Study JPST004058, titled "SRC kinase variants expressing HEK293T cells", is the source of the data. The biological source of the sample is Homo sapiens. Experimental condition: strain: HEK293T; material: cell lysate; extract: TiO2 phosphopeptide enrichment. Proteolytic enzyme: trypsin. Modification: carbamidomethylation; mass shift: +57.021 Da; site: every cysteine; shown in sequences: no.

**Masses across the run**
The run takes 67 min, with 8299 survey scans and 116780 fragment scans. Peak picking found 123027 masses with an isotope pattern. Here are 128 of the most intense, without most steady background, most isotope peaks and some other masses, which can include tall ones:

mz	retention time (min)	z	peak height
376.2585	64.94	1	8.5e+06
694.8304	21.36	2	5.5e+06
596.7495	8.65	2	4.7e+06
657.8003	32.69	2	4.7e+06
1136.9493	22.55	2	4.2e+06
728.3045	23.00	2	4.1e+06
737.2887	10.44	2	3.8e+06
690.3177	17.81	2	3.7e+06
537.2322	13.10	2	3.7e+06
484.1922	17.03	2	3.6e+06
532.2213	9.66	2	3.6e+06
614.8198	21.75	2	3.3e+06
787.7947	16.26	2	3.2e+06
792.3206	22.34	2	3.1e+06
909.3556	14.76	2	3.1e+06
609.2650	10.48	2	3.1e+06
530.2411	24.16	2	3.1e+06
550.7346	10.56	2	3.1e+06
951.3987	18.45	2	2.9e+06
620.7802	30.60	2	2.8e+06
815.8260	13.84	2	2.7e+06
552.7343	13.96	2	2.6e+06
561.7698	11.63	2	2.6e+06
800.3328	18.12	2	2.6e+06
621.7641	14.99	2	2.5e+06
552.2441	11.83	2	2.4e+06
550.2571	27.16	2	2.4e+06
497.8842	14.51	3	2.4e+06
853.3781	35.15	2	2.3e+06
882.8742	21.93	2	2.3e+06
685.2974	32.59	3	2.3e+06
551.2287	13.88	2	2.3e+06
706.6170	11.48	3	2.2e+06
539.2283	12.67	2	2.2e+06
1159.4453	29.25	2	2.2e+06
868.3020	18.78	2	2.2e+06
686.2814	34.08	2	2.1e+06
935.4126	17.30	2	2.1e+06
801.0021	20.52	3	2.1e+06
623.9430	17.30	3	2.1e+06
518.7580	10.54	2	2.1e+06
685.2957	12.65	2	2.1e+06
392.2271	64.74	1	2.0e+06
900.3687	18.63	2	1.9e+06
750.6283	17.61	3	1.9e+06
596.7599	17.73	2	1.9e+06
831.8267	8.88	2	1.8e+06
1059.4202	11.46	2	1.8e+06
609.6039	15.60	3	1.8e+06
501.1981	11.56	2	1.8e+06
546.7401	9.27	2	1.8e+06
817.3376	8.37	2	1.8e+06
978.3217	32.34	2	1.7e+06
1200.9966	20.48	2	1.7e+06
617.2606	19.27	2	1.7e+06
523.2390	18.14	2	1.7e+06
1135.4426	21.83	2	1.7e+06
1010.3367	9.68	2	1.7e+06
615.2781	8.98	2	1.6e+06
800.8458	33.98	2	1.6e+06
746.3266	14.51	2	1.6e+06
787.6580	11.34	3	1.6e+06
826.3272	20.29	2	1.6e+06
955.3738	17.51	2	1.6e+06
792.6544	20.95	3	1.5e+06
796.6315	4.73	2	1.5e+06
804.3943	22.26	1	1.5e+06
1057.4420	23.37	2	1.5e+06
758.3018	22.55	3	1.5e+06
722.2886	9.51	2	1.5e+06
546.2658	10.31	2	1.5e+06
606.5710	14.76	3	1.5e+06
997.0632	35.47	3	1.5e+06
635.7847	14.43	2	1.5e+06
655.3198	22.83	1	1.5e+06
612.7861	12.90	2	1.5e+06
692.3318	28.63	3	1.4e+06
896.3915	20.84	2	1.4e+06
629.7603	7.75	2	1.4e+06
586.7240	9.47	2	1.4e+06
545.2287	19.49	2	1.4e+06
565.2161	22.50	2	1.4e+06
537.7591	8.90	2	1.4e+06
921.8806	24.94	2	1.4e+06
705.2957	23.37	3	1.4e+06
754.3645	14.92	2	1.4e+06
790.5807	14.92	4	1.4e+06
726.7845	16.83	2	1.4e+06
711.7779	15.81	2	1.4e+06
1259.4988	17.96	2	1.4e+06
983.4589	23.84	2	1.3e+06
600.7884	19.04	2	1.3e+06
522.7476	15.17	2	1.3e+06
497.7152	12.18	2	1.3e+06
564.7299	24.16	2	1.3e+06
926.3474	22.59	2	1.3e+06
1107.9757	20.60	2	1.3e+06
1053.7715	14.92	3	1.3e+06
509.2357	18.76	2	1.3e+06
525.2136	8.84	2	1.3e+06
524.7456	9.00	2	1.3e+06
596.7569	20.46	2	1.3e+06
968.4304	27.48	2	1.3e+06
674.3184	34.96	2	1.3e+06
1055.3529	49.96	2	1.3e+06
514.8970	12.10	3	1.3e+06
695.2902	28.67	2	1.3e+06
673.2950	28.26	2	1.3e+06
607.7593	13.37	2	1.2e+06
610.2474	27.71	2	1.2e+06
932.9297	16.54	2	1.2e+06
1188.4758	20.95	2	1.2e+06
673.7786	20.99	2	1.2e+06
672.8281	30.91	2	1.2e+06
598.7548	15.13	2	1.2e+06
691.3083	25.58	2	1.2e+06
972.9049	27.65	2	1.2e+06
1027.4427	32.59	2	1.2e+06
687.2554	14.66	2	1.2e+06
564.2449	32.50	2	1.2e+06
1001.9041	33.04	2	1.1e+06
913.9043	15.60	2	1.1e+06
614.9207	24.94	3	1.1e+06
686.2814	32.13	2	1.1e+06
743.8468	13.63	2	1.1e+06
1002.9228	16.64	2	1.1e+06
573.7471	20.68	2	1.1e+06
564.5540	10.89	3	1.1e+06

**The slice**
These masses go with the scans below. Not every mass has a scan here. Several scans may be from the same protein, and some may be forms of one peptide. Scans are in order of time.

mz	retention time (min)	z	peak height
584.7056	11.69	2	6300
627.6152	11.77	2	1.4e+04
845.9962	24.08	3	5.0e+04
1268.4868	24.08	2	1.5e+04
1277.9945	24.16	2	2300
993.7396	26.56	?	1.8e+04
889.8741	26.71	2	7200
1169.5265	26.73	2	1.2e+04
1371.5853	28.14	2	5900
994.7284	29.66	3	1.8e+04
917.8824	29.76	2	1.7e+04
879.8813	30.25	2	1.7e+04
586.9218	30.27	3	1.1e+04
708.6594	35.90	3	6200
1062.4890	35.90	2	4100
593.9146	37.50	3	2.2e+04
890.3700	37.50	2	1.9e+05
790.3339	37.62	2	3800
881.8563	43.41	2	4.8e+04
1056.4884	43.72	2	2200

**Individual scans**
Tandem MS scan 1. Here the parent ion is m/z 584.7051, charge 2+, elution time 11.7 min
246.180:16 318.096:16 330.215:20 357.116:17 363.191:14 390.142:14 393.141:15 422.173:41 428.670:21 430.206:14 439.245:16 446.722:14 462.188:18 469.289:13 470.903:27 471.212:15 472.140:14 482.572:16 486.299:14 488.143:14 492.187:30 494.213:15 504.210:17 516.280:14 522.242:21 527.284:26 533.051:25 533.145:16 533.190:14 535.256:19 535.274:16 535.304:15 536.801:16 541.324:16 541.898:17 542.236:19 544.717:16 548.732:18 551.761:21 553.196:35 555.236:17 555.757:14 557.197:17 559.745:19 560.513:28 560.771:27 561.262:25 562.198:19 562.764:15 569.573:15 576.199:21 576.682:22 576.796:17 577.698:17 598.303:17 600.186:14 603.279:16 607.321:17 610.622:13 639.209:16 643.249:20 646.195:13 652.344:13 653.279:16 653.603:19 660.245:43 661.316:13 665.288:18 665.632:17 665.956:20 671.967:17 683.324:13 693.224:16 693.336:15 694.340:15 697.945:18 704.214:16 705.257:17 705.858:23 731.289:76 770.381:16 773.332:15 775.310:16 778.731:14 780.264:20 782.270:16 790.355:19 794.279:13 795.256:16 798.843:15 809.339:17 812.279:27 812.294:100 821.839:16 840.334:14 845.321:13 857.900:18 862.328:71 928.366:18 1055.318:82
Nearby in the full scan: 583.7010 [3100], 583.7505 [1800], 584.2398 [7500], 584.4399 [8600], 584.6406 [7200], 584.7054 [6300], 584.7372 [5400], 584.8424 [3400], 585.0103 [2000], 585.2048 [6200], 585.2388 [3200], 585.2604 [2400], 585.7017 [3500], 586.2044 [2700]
Candidate peptides: {"LY[+79.9663]CETCDK": "90%"}
Protein: Transcription intermediary factor 1-alpha (TRIM24, O15164)
Identified fragments:
  422.17 y3
  812.29 y6
  1055.32 y7
  357.12 b2
  646.20 b4
  794.28 y6-H2O
  795.26 y6-NH3
  576.20 prec-NH3++

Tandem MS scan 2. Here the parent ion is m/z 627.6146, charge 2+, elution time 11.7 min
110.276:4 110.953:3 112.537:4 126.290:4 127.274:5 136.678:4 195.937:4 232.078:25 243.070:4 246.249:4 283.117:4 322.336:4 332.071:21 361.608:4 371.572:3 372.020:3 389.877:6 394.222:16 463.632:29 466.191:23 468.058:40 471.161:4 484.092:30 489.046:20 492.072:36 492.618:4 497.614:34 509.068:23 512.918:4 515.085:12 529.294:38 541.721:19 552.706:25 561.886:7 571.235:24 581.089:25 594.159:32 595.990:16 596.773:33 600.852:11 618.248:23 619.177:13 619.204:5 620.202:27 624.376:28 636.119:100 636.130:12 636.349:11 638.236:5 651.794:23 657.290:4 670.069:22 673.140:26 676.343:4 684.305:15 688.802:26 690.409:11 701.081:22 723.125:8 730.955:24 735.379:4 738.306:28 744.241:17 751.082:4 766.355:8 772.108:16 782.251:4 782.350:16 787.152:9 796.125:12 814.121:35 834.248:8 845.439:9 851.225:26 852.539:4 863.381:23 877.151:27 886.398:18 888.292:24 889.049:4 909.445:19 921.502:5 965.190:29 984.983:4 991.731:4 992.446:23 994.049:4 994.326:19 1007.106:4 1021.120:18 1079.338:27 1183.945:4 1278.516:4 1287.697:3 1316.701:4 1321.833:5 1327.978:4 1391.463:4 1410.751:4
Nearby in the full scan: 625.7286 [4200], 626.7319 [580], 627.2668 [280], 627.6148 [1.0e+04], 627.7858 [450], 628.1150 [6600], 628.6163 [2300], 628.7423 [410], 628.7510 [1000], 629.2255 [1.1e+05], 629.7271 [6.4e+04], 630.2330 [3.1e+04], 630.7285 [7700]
Candidate peptides: unknown

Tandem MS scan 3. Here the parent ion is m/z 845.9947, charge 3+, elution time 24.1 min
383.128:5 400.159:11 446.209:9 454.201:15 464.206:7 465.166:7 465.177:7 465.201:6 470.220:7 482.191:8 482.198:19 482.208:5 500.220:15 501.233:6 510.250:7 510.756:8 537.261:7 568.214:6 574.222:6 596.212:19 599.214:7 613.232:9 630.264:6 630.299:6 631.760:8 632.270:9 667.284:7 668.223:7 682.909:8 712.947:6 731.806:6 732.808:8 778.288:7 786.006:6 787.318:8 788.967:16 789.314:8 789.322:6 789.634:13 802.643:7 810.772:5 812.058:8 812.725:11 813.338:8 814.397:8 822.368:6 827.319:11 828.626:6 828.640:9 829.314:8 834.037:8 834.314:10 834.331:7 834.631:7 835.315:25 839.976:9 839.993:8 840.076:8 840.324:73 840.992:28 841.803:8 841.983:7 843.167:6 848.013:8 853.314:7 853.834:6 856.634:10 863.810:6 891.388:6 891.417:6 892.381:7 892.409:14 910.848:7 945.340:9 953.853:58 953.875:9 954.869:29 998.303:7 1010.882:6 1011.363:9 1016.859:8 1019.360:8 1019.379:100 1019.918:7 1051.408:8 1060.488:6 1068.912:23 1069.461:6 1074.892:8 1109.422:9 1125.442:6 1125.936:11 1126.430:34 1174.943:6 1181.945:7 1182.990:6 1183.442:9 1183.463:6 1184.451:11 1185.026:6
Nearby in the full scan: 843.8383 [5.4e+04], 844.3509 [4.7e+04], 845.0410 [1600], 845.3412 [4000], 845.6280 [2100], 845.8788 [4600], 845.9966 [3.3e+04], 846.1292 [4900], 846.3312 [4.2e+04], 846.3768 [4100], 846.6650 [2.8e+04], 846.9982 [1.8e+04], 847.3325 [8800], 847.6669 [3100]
Candidate peptides: {"GNNNVMSNY[+79.9663]EAY[+79.9663]KPSTGAMGDR": "90%"}
Protein: ATP-dependent RNA helicase DDX42 (DDX42, Q86XP3)
Identified fragments:
  891.39 y9
  446.21 y9++
  510.25 y10++
  631.76 y11++
  667.28 y12++
  731.81 y13++
  853.31 y14++
  953.85 y16++
  1019.38 y17++
  1068.91 y18++
  1125.94 y19++
  788.97 y20+++
  400.16 b4
  630.26 b6
  945.34 y16-NH3++
  1010.88 y17-NH3++
  383.13 b4-NH3
  482.20 b5-NH3
  613.23 b6-NH3
  813.34 prec-H3PO4+++
  839.99 prec-H2O+++
  840.32 prec-NH3+++
  510.76 y10++ M+1

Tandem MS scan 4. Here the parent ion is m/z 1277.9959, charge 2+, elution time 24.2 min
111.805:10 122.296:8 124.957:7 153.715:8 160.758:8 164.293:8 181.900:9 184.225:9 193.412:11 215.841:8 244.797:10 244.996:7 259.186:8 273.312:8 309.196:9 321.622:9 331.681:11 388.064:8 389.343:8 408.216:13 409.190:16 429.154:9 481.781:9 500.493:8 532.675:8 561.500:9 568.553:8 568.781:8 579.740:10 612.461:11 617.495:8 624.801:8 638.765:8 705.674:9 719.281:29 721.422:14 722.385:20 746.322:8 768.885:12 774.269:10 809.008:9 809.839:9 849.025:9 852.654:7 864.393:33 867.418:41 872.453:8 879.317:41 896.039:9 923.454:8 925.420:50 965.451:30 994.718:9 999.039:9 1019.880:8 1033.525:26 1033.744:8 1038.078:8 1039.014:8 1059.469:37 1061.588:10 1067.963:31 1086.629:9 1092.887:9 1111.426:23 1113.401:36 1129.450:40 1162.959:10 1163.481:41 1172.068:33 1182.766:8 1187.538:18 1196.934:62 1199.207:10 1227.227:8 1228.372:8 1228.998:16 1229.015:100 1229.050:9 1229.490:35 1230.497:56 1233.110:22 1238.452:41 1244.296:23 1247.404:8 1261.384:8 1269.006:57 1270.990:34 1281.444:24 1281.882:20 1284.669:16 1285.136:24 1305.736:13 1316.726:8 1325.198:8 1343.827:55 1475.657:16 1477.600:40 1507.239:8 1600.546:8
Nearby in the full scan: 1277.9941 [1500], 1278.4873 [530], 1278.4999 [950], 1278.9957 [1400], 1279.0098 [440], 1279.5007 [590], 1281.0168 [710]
Candidate peptides: {"GGSCSQAACSNSAQGS[+79.9663]DESLITCK": "25%", "GGSCSQAACSNSAQGSDES[+79.9663]LITCK": "20%", "GGSCSQAACSNSAQGSDESLIT[+79.9663]CK": "10%"}
The fragments leave the site open.
Protein: HLA class I histocompatibility antigen, C alpha chain (HLA-C, P10321), if the peptide is right
Identified fragments under the best match:
  965.45 y8
  719.28 b8
  879.32 b9
  1238.45 b13
  1229.02 prec-H3PO4++
  1269.01 prec-H2O++

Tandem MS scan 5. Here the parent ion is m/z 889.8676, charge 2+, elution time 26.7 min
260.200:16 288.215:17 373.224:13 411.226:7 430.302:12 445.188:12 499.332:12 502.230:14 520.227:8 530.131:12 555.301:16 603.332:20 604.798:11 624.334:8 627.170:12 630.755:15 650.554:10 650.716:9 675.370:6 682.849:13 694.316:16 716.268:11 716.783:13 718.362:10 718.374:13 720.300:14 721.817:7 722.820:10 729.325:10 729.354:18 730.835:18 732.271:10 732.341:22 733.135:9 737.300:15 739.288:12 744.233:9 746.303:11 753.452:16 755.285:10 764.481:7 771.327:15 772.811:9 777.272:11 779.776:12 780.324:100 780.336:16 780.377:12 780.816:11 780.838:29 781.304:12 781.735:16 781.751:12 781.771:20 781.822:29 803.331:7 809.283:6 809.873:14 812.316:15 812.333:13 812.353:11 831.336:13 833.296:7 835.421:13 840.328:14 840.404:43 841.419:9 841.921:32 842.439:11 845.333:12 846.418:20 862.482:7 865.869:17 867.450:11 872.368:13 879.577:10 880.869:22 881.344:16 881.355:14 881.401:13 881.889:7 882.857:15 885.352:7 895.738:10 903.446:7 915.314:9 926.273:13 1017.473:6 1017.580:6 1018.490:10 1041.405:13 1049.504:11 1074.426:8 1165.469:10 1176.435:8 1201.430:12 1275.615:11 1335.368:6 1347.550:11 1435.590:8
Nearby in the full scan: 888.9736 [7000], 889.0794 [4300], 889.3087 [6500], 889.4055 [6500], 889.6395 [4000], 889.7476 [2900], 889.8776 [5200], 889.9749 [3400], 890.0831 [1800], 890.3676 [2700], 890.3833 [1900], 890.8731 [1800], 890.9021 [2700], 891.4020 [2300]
Candidate peptides: {"VGMGSSY[+79.9663]NGQDEVDIK": "70%", "VGMGSS[+79.9663]YNGQDEVDIK": "20%", "VGMGS[+79.9663]SYNGQDEVDIK": "5%"}
The fragments leave the site open.
Protein: Alpha-ketoglutarate-dependent dioxygenase FTO (FTO, Q9C0B1)
Identified fragments under the best match:
  260.20 y2
  603.33 y5
  718.36 y6
  846.42 y7
  903.45 y8
  1017.47 y9
  630.76 y10++
  1347.55 y11
  746.30 y13++
  840.33 y15++
  737.30 y13-H2O++
  831.34 y15-H2O++
  744.23 b7-H2O
  915.31 b9-H2O
  880.87 prec-H2O++
  881.36 prec-NH3++

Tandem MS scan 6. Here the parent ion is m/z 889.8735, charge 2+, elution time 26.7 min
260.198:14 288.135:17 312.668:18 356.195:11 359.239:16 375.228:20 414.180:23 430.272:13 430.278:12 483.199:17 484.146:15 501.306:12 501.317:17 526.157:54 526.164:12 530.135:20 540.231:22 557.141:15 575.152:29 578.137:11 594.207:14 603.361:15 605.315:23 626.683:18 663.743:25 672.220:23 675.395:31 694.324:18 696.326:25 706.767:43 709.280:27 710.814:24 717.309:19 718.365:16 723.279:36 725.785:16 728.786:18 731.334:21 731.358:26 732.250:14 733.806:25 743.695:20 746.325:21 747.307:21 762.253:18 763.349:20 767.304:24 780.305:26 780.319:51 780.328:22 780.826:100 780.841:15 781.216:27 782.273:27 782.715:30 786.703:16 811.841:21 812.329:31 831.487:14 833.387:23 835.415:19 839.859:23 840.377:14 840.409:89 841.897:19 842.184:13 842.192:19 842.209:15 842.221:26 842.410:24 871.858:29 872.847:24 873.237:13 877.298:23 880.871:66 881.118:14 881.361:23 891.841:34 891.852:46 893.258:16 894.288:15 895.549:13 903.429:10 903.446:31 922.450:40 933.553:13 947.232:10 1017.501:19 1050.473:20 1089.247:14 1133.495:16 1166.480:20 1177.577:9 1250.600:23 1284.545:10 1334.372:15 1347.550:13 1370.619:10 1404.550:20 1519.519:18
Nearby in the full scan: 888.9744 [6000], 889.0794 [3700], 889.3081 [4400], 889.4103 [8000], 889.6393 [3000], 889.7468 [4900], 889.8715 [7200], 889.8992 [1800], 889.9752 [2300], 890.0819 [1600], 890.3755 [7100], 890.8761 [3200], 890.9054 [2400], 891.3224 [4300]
Candidate peptides: {"VGMGSSY[+79.9663]NGQDEVDIK": "75%", "VGMGSS[+79.9663]YNGQDEVDIK": "10%"}
The fragments leave the site open.
Protein: Alpha-ketoglutarate-dependent dioxygenase FTO (FTO, Q9C0B1)
Identified fragments under the best match:
  260.20 y2
  375.23 y3
  718.37 y6
  903.45 y8
  1017.50 y9
  1347.55 y11
  288.14 b3
  762.25 b7
  1519.52 b14
  709.28 y12-NH3++
  414.18 b5-H2O
  880.87 prec-H2O++
  881.36 prec-NH3++

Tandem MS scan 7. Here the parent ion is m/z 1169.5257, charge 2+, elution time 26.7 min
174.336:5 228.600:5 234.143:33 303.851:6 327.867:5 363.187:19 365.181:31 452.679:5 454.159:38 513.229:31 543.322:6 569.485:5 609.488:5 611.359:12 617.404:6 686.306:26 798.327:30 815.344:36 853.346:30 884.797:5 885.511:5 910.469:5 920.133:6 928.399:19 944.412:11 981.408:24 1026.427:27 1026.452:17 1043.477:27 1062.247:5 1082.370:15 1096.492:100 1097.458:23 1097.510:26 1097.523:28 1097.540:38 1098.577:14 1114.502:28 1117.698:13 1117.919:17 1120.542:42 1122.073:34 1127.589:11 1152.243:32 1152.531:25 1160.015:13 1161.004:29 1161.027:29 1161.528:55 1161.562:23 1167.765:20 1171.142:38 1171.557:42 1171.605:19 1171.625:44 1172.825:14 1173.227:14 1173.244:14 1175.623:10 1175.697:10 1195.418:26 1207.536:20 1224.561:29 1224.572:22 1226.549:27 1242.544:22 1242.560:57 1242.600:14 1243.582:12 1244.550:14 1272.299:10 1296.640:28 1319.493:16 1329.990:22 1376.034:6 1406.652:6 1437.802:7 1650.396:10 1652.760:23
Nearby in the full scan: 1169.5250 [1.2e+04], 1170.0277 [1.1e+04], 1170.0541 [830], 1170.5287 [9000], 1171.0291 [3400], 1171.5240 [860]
Candidate peptides: {"QVENGGTEEVAQPS[+79.9663]PTASLESK": "35%", "QVENGGTEEVAQPSPTAS[+79.9663]LESK": "5%"}
The fragments leave the site open.
Protein: MICAL-like protein 1 (MICALL1, Q8N3F8), if the peptide is right
Identified fragments under the best match:
  234.14 y2
  363.19 y3
  1096.49 y10
  1224.56 y11
  1652.76 y15
  686.31 b7
  815.34 b8
  944.41 b9
  1043.48 b10
  1114.50 b11
  1242.56 b12
  1207.54 y11-NH3
  798.33 b8-NH3
  1026.43 b10-NH3
  1097.46 b11-NH3
  1120.54 prec-H3PO4++
  1161.00 prec-NH3++

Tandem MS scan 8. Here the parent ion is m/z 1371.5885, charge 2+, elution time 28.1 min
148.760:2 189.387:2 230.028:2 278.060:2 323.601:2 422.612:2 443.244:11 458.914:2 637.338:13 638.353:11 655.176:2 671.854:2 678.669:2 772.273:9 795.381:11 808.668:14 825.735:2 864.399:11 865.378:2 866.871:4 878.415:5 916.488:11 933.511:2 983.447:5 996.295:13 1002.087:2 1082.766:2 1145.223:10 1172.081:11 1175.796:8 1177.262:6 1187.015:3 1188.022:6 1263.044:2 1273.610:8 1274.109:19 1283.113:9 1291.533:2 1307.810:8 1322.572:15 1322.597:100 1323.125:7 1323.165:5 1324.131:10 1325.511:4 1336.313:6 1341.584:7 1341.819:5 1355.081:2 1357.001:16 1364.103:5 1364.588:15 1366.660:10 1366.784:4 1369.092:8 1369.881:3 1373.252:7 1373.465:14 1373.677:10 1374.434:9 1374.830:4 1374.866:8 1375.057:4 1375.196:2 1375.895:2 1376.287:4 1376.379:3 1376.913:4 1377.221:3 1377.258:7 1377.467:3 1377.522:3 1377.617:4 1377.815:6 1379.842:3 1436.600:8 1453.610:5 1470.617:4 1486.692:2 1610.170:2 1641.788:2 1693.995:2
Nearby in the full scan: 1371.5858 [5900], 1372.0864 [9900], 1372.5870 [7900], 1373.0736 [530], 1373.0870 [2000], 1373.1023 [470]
Candidate peptides: {"HIKEEPLS[+79.9663]EEEPCTSTAIAS[+79.9663]PEK": "55%"}
Protein: Nucleolar protein 58 (NOP58, Q9Y2X3), if the peptide is right
Identified fragments:
  983.45 y9
  1341.58 y12
  1470.62 y13
  637.34 b5
  878.42 y8-H2O
  1453.61 y13-NH3
  916.49 b8-H3PO4
  1322.60 prec-H3PO4++

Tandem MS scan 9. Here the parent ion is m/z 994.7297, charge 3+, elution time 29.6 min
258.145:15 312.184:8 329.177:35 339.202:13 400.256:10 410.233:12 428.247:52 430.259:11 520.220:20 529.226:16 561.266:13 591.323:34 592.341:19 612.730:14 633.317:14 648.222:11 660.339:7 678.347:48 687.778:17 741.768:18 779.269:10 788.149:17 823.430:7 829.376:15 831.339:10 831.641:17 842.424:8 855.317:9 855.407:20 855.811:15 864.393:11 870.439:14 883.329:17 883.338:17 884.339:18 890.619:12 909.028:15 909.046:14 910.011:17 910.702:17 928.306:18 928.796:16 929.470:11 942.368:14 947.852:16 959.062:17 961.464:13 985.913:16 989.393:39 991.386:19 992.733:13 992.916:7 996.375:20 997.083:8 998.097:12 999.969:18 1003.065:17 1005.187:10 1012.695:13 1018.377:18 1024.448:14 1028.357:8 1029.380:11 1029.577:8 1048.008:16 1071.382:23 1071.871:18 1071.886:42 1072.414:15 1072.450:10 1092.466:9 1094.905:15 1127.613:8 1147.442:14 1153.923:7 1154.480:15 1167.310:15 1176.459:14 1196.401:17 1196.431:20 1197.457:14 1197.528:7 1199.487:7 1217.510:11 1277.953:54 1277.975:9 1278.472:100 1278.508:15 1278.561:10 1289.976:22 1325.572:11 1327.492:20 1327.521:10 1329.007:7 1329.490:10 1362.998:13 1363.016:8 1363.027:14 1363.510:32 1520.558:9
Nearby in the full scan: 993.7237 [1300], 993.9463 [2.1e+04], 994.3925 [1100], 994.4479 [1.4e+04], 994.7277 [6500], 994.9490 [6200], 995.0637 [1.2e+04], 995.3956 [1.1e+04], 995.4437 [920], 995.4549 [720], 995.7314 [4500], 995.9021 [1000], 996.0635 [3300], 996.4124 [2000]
Candidate peptides: {"SAVAVYSYSCEGPEEES[+79.9663]EDDSHLEGR": "50%", "SAVAVYSYSCEGPEEESEDDS[+79.9663]HLEGR": "40%"}
The fragments leave the site open.
Protein: Alpha-ketoglutarate-dependent dioxygenase FTO (FTO, Q9C0B1)
Identified fragments under the best match:
  529.23 y9++
  612.73 y10++
  741.77 y12++
  883.33 y15++
  947.85 y16++
  1071.38 y18++
  1196.43 y20++
  1277.95 y21++
  1327.49 y22++
  1363.02 y23++
  258.15 b3
  329.18 b4
  428.25 b5
  678.35 b7
  1217.51 b11
  520.22 y9-H2O++
  1147.44 y20-H3PO4++
  1278.51 y22-H3PO4++
  410.23 b5-H2O
  660.34 b7-H2O
  1199.49 b11-H2O
  400.26 a5
  1071.89 y18++ M+1

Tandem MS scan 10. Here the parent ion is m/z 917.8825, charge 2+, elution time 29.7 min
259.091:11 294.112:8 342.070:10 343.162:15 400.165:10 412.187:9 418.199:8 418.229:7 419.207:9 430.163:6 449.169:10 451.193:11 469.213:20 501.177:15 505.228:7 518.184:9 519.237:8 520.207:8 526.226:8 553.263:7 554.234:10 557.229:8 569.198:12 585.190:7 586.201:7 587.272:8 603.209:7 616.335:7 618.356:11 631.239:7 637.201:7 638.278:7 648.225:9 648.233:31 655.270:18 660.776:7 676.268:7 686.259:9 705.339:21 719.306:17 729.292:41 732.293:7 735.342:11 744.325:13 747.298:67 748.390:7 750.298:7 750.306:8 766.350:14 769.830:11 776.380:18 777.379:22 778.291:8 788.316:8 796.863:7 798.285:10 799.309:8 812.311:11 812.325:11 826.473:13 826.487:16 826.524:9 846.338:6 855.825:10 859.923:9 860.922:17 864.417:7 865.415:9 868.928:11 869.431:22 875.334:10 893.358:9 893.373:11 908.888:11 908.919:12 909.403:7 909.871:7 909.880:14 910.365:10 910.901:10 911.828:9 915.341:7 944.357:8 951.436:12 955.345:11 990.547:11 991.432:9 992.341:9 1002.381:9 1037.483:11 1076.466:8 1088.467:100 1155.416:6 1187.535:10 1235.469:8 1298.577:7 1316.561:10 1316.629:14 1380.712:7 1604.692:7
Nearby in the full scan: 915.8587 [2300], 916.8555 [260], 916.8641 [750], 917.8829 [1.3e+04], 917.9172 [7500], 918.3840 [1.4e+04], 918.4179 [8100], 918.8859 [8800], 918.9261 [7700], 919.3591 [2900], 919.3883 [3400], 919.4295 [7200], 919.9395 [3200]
Candidate peptides: {"YDAFGEDSSSAMGVENR": "90%"}
Protein: Nucleolar protein 58 (NOP58, Q9Y2X3)
Identified fragments:
  418.20 y3
  705.34 y6
  776.38 y7
  1037.48 y10
  519.24 y10++
  554.23 b5
  798.29 b7
  660.78 y13-H2O++
  769.83 y15-H2O++
  908.89 prec-H2O++

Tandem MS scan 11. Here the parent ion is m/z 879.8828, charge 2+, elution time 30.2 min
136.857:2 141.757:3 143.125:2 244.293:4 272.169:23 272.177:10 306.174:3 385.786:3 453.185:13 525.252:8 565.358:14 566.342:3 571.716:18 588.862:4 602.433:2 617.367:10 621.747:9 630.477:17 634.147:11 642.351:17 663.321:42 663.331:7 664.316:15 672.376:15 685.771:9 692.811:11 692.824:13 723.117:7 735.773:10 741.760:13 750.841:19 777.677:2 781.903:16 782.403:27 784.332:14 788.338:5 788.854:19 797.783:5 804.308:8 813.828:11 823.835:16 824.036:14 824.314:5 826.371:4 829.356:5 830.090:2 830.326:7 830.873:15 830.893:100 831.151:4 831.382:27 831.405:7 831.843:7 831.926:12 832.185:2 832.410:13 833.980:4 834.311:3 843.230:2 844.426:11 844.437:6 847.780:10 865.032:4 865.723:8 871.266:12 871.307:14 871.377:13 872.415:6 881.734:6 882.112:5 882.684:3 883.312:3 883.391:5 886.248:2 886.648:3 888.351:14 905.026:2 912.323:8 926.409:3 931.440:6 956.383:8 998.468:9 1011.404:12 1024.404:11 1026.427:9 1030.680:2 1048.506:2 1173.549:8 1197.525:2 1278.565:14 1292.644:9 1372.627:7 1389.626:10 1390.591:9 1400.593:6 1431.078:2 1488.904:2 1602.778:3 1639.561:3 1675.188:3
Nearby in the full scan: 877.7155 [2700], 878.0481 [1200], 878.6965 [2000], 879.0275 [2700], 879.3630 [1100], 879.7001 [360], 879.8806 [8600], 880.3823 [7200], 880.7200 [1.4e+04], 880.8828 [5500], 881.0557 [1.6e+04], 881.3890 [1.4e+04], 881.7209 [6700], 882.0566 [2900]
Candidate peptides: {"IYLESEHGS[+79.9663]PLT[+79.9663]PR": "99%"}
Protein: BCL11 transcription factor A (BCL11A, Q9H165)
Identified fragments:
  272.17 y2
  453.19 y3
  663.32 y5
  830.33 y6
  1024.40 y8
  872.42 b7
  692.81 y12-H3PO4++
  998.47 b9-H3PO4
  1389.63 b12-H3PO4
  844.43 a7
  830.89 prec-H3PO4++
  871.38 prec-NH3++

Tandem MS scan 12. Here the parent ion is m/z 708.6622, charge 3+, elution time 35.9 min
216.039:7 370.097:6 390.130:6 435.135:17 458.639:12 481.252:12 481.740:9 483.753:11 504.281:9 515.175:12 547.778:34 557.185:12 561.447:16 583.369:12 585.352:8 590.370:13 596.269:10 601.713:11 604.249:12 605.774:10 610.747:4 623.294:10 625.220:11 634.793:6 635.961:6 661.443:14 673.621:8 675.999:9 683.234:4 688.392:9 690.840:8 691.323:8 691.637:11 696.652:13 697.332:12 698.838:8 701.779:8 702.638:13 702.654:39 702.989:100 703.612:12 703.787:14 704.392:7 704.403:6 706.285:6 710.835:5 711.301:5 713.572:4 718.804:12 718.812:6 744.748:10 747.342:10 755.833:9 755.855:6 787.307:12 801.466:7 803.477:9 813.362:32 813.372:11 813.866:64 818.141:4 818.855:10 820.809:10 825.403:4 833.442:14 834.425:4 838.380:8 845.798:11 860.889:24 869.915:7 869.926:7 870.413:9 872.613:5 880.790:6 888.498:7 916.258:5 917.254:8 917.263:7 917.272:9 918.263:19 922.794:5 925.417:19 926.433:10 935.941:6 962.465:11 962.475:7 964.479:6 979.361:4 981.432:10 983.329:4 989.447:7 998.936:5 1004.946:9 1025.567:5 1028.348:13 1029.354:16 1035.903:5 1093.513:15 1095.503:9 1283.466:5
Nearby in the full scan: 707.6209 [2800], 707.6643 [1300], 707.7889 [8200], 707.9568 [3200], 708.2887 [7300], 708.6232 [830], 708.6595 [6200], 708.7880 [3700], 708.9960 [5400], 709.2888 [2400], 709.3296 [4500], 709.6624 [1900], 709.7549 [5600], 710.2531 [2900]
Candidate peptides: {"QEQIDNQY[+79.9663]HSLLELGEK": "99%"}
Protein: a variant or close relative of Spectrin alpha chain, non-erythrocytic 1 (SPTAN1, Q13813)
Identified fragments:
  688.39 y6
  801.47 y7
  888.50 y8
  1025.57 y9
  634.79 y10++
  698.84 y11++
  755.86 y12++
  813.36 y13++
  869.92 y14++
  718.80 b11++
  989.45 b16++
  504.28 y9-H2O++
  747.34 y12-NH3++
  860.89 y14-H2O++
  925.42 y15-NH3++
  481.25 b4-H2O
  596.27 b5-H2O
  711.30 b6-NH3
  838.38 b7-H2O
  676.00 prec-H3PO4+++
  702.65 prec-H2O+++
  702.99 prec-NH3+++
  870.41 y14++ M+1

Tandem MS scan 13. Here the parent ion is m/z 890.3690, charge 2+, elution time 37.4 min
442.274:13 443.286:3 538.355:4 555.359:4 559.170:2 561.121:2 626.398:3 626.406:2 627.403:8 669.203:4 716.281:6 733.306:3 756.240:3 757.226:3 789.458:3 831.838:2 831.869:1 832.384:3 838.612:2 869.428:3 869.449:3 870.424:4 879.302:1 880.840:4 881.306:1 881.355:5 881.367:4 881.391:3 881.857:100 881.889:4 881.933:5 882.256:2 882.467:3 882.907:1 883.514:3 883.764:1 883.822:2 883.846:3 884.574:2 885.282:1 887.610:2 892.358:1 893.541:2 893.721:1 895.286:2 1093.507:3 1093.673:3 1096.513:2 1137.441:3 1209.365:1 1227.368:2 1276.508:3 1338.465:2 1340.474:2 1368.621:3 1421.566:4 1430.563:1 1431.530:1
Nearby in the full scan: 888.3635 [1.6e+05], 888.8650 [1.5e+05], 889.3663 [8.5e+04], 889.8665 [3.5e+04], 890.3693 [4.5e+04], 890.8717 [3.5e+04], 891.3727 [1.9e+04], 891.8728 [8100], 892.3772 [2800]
Candidate peptides: {"QWY[+79.9663]ESHY[+79.9663]ALPLGR": "95%"}
Protein: Small ribosomal subunit protein eS8 (RPS8, P62241)
Identified fragments:
  442.27 y4
  555.36 y5
  626.40 y6
  869.43 y7
  1093.51 y9
  733.31 y11++
  1338.47 b9
  669.20 b4-H2O
  756.24 b5-H2O
  757.23 b5-NH3
  881.37 prec-H2O++
  881.86 prec-NH3++

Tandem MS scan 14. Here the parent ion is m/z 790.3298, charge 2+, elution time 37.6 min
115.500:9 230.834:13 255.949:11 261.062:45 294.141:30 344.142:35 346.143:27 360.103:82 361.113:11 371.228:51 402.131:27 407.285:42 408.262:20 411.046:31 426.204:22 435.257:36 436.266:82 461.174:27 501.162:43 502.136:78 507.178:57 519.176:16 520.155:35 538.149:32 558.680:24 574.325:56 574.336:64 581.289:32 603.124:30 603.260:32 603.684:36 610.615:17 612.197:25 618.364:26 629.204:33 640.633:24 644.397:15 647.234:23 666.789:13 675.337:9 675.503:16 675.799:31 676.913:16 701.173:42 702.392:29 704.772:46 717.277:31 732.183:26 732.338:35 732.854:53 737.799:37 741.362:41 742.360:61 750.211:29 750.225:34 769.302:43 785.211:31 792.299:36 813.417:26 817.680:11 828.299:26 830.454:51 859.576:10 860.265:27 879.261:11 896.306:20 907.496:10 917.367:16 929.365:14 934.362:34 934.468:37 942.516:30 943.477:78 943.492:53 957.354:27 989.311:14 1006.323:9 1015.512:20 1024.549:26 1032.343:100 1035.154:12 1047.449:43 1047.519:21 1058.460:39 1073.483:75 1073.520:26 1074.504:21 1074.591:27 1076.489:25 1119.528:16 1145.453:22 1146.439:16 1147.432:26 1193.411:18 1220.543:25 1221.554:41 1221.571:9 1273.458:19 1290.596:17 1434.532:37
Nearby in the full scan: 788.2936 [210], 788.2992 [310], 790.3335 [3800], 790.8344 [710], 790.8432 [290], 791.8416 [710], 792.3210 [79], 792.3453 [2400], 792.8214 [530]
Candidate peptides: {"DDEFY[+79.9663]QQWQLK": "99%"}
Protein: Alpha-ketoglutarate-dependent dioxygenase FTO (FTO, Q9C0B1)
Identified fragments:
  574.34 y4
  702.39 y5
  830.45 y6
  1073.48 y7
  1220.54 y8
  360.10 b3
  507.18 b4
  750.21 b5
  1006.32 b7
  371.23 y3-NH3
  813.42 y6-NH3
  666.79 y9-NH3++
  732.18 b5-H2O
  860.27 b6-H2O
  989.31 b7-NH3

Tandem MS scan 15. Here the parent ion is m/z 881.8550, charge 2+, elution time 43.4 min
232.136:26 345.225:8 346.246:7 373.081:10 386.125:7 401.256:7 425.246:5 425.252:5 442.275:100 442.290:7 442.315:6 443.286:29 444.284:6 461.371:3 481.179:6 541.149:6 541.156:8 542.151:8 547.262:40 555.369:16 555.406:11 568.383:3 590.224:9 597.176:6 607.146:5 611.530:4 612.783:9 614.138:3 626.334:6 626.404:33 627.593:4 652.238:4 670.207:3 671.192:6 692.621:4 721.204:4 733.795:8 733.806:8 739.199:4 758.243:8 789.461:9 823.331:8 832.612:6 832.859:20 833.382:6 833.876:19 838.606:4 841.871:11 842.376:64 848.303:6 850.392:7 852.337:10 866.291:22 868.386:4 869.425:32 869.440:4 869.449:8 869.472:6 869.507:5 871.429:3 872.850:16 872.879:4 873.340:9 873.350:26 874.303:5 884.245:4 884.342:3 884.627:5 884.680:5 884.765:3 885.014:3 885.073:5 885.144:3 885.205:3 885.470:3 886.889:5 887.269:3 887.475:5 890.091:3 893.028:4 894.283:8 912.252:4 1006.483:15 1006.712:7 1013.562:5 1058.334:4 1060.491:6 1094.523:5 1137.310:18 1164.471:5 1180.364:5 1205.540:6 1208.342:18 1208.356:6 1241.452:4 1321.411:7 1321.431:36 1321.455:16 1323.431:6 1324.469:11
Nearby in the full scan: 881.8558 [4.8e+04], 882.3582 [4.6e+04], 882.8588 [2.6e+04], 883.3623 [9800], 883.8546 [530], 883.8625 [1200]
Against scan 13, this peptide measures about 17.03 Da lighter. Recurring here: scan 13's y4, y5, y6 and y7. Moved by the same mass: scan 13's b9 to 1321.43.
Candidate peptides: {"[-17.0265]-QWY[+79.9663]ESHY[+79.9663]ALPLGR": "99%"}
Protein: Small ribosomal subunit protein eS8 (RPS8, P62241)
Identified fragments:
  232.14 y2
  345.23 y3
  442.28 y4
  555.37 y5
  626.40 y6
  869.43 y7
  1006.48 y8
  547.26 y9++
  541.15 b3
  894.28 b6
  1137.31 b7
  1208.34 b8
  1321.43 b9
  425.25 y4-NH3
  1205.54 y10-NH3
  739.20 b5-H2O
  866.29 a6
  832.86 prec-H3PO4++
  872.85 prec-H2O++
  873.34 prec-NH3++
  373.08 Y[+79.9663]E internal
  873.35 prec-H2O++ M+1

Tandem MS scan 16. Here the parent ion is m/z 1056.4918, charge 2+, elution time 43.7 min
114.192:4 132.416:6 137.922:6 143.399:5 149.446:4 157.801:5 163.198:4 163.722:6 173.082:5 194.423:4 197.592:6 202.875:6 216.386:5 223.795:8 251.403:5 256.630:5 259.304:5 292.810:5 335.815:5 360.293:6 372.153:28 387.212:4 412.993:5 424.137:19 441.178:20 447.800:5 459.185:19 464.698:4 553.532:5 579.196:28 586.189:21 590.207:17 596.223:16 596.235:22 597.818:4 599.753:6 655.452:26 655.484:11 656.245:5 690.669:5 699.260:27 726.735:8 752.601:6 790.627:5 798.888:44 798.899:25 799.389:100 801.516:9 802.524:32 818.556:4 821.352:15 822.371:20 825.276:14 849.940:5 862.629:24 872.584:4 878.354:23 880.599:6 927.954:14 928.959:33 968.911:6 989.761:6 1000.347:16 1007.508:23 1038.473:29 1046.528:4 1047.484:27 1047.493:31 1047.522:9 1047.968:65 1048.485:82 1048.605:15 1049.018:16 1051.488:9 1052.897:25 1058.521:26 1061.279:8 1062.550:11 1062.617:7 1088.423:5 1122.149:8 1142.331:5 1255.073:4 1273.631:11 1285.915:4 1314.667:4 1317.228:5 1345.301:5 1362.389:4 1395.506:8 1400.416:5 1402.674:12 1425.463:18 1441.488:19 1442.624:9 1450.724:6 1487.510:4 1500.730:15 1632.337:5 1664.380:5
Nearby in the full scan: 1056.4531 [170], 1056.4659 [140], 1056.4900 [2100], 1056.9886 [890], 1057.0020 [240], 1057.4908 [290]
Candidate peptides: {"QENSGPPENY[+79.9663]DFPVVIVK": "90%"}
Protein: Transcription intermediary factor 1-alpha (TRIM24, O15164)
Identified fragments:
  1273.63 y10
  1402.67 y11
  798.89 y13++
  927.95 y16++
  372.15 b3
  459.19 b4
  441.18 b4-H2O
  596.24 b6-NH3
  821.35 b8-H2O
  1441.49 b12-NH3
  1007.51 prec-H3PO4++
  1047.48 prec-H2O++
  1047.97 prec-NH3++

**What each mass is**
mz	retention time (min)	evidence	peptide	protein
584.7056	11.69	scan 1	LY[+79.9663]CETCDK	TRIM24
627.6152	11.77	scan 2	unassigned	-
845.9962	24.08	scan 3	GNNNVMSNY[+79.9663]EAY[+79.9663]KPSTGAMGDR	DDX42
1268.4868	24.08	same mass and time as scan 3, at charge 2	GNNNVMSNY[+79.9663]EAY[+79.9663]KPSTGAMGDR	DDX42
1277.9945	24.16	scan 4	GGSCSQAACSNSAQGS[+79.9663]DESLITCK (only a guess)	HLA-C, if the peptide is right
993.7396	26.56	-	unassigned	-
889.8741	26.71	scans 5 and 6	VGMGSSY[+79.9663]NGQDEVDIK (site uncertain)	FTO
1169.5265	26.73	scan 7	QVENGGTEEVAQPS[+79.9663]PTASLESK (only a guess)	MICALL1, if the peptide is right
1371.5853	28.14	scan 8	HIKEEPLS[+79.9663]EEEPCTSTAIAS[+79.9663]PEK (uncertain)	NOP58, if the peptide is right
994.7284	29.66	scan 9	SAVAVYSYSCEGPEEES[+79.9663]EDDSHLEGR (site uncertain)	FTO
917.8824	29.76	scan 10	YDAFGEDSSSAMGVENR	NOP58
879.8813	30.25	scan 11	IYLESEHGS[+79.9663]PLT[+79.9663]PR	BCL11A
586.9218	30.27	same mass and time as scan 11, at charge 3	IYLESEHGS[+79.9663]PLT[+79.9663]PR	BCL11A
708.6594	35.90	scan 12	QEQIDNQY[+79.9663]HSLLELGEK	a variant or close relative of SPTAN1
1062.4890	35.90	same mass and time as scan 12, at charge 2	QEQIDNQY[+79.9663]HSLLELGEK	a variant or close relative of SPTAN1
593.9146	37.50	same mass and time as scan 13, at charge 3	QWY[+79.9663]ESHY[+79.9663]ALPLGR	RPS8
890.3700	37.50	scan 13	QWY[+79.9663]ESHY[+79.9663]ALPLGR	RPS8
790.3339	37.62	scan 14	DDEFY[+79.9663]QQWQLK	FTO
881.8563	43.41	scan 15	[-17.0265]-QWY[+79.9663]ESHY[+79.9663]ALPLGR	RPS8
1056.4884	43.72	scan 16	QENSGPPENY[+79.9663]DFPVVIVK	TRIM24

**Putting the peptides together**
- Scans 1 and 16: 2 peptides of Transcription intermediary factor 1-alpha (TRIM24, O15164). These scans cover residues 233-240 and 724-741 of its 1050 residues.
- Scans 5, 6, 9 and 14: 3 peptides of Alpha-ketoglutarate-dependent dioxygenase FTO (FTO, Q9C0B1). These scans cover residues 35-45, 179-194 and 240-265 of its 505 residues.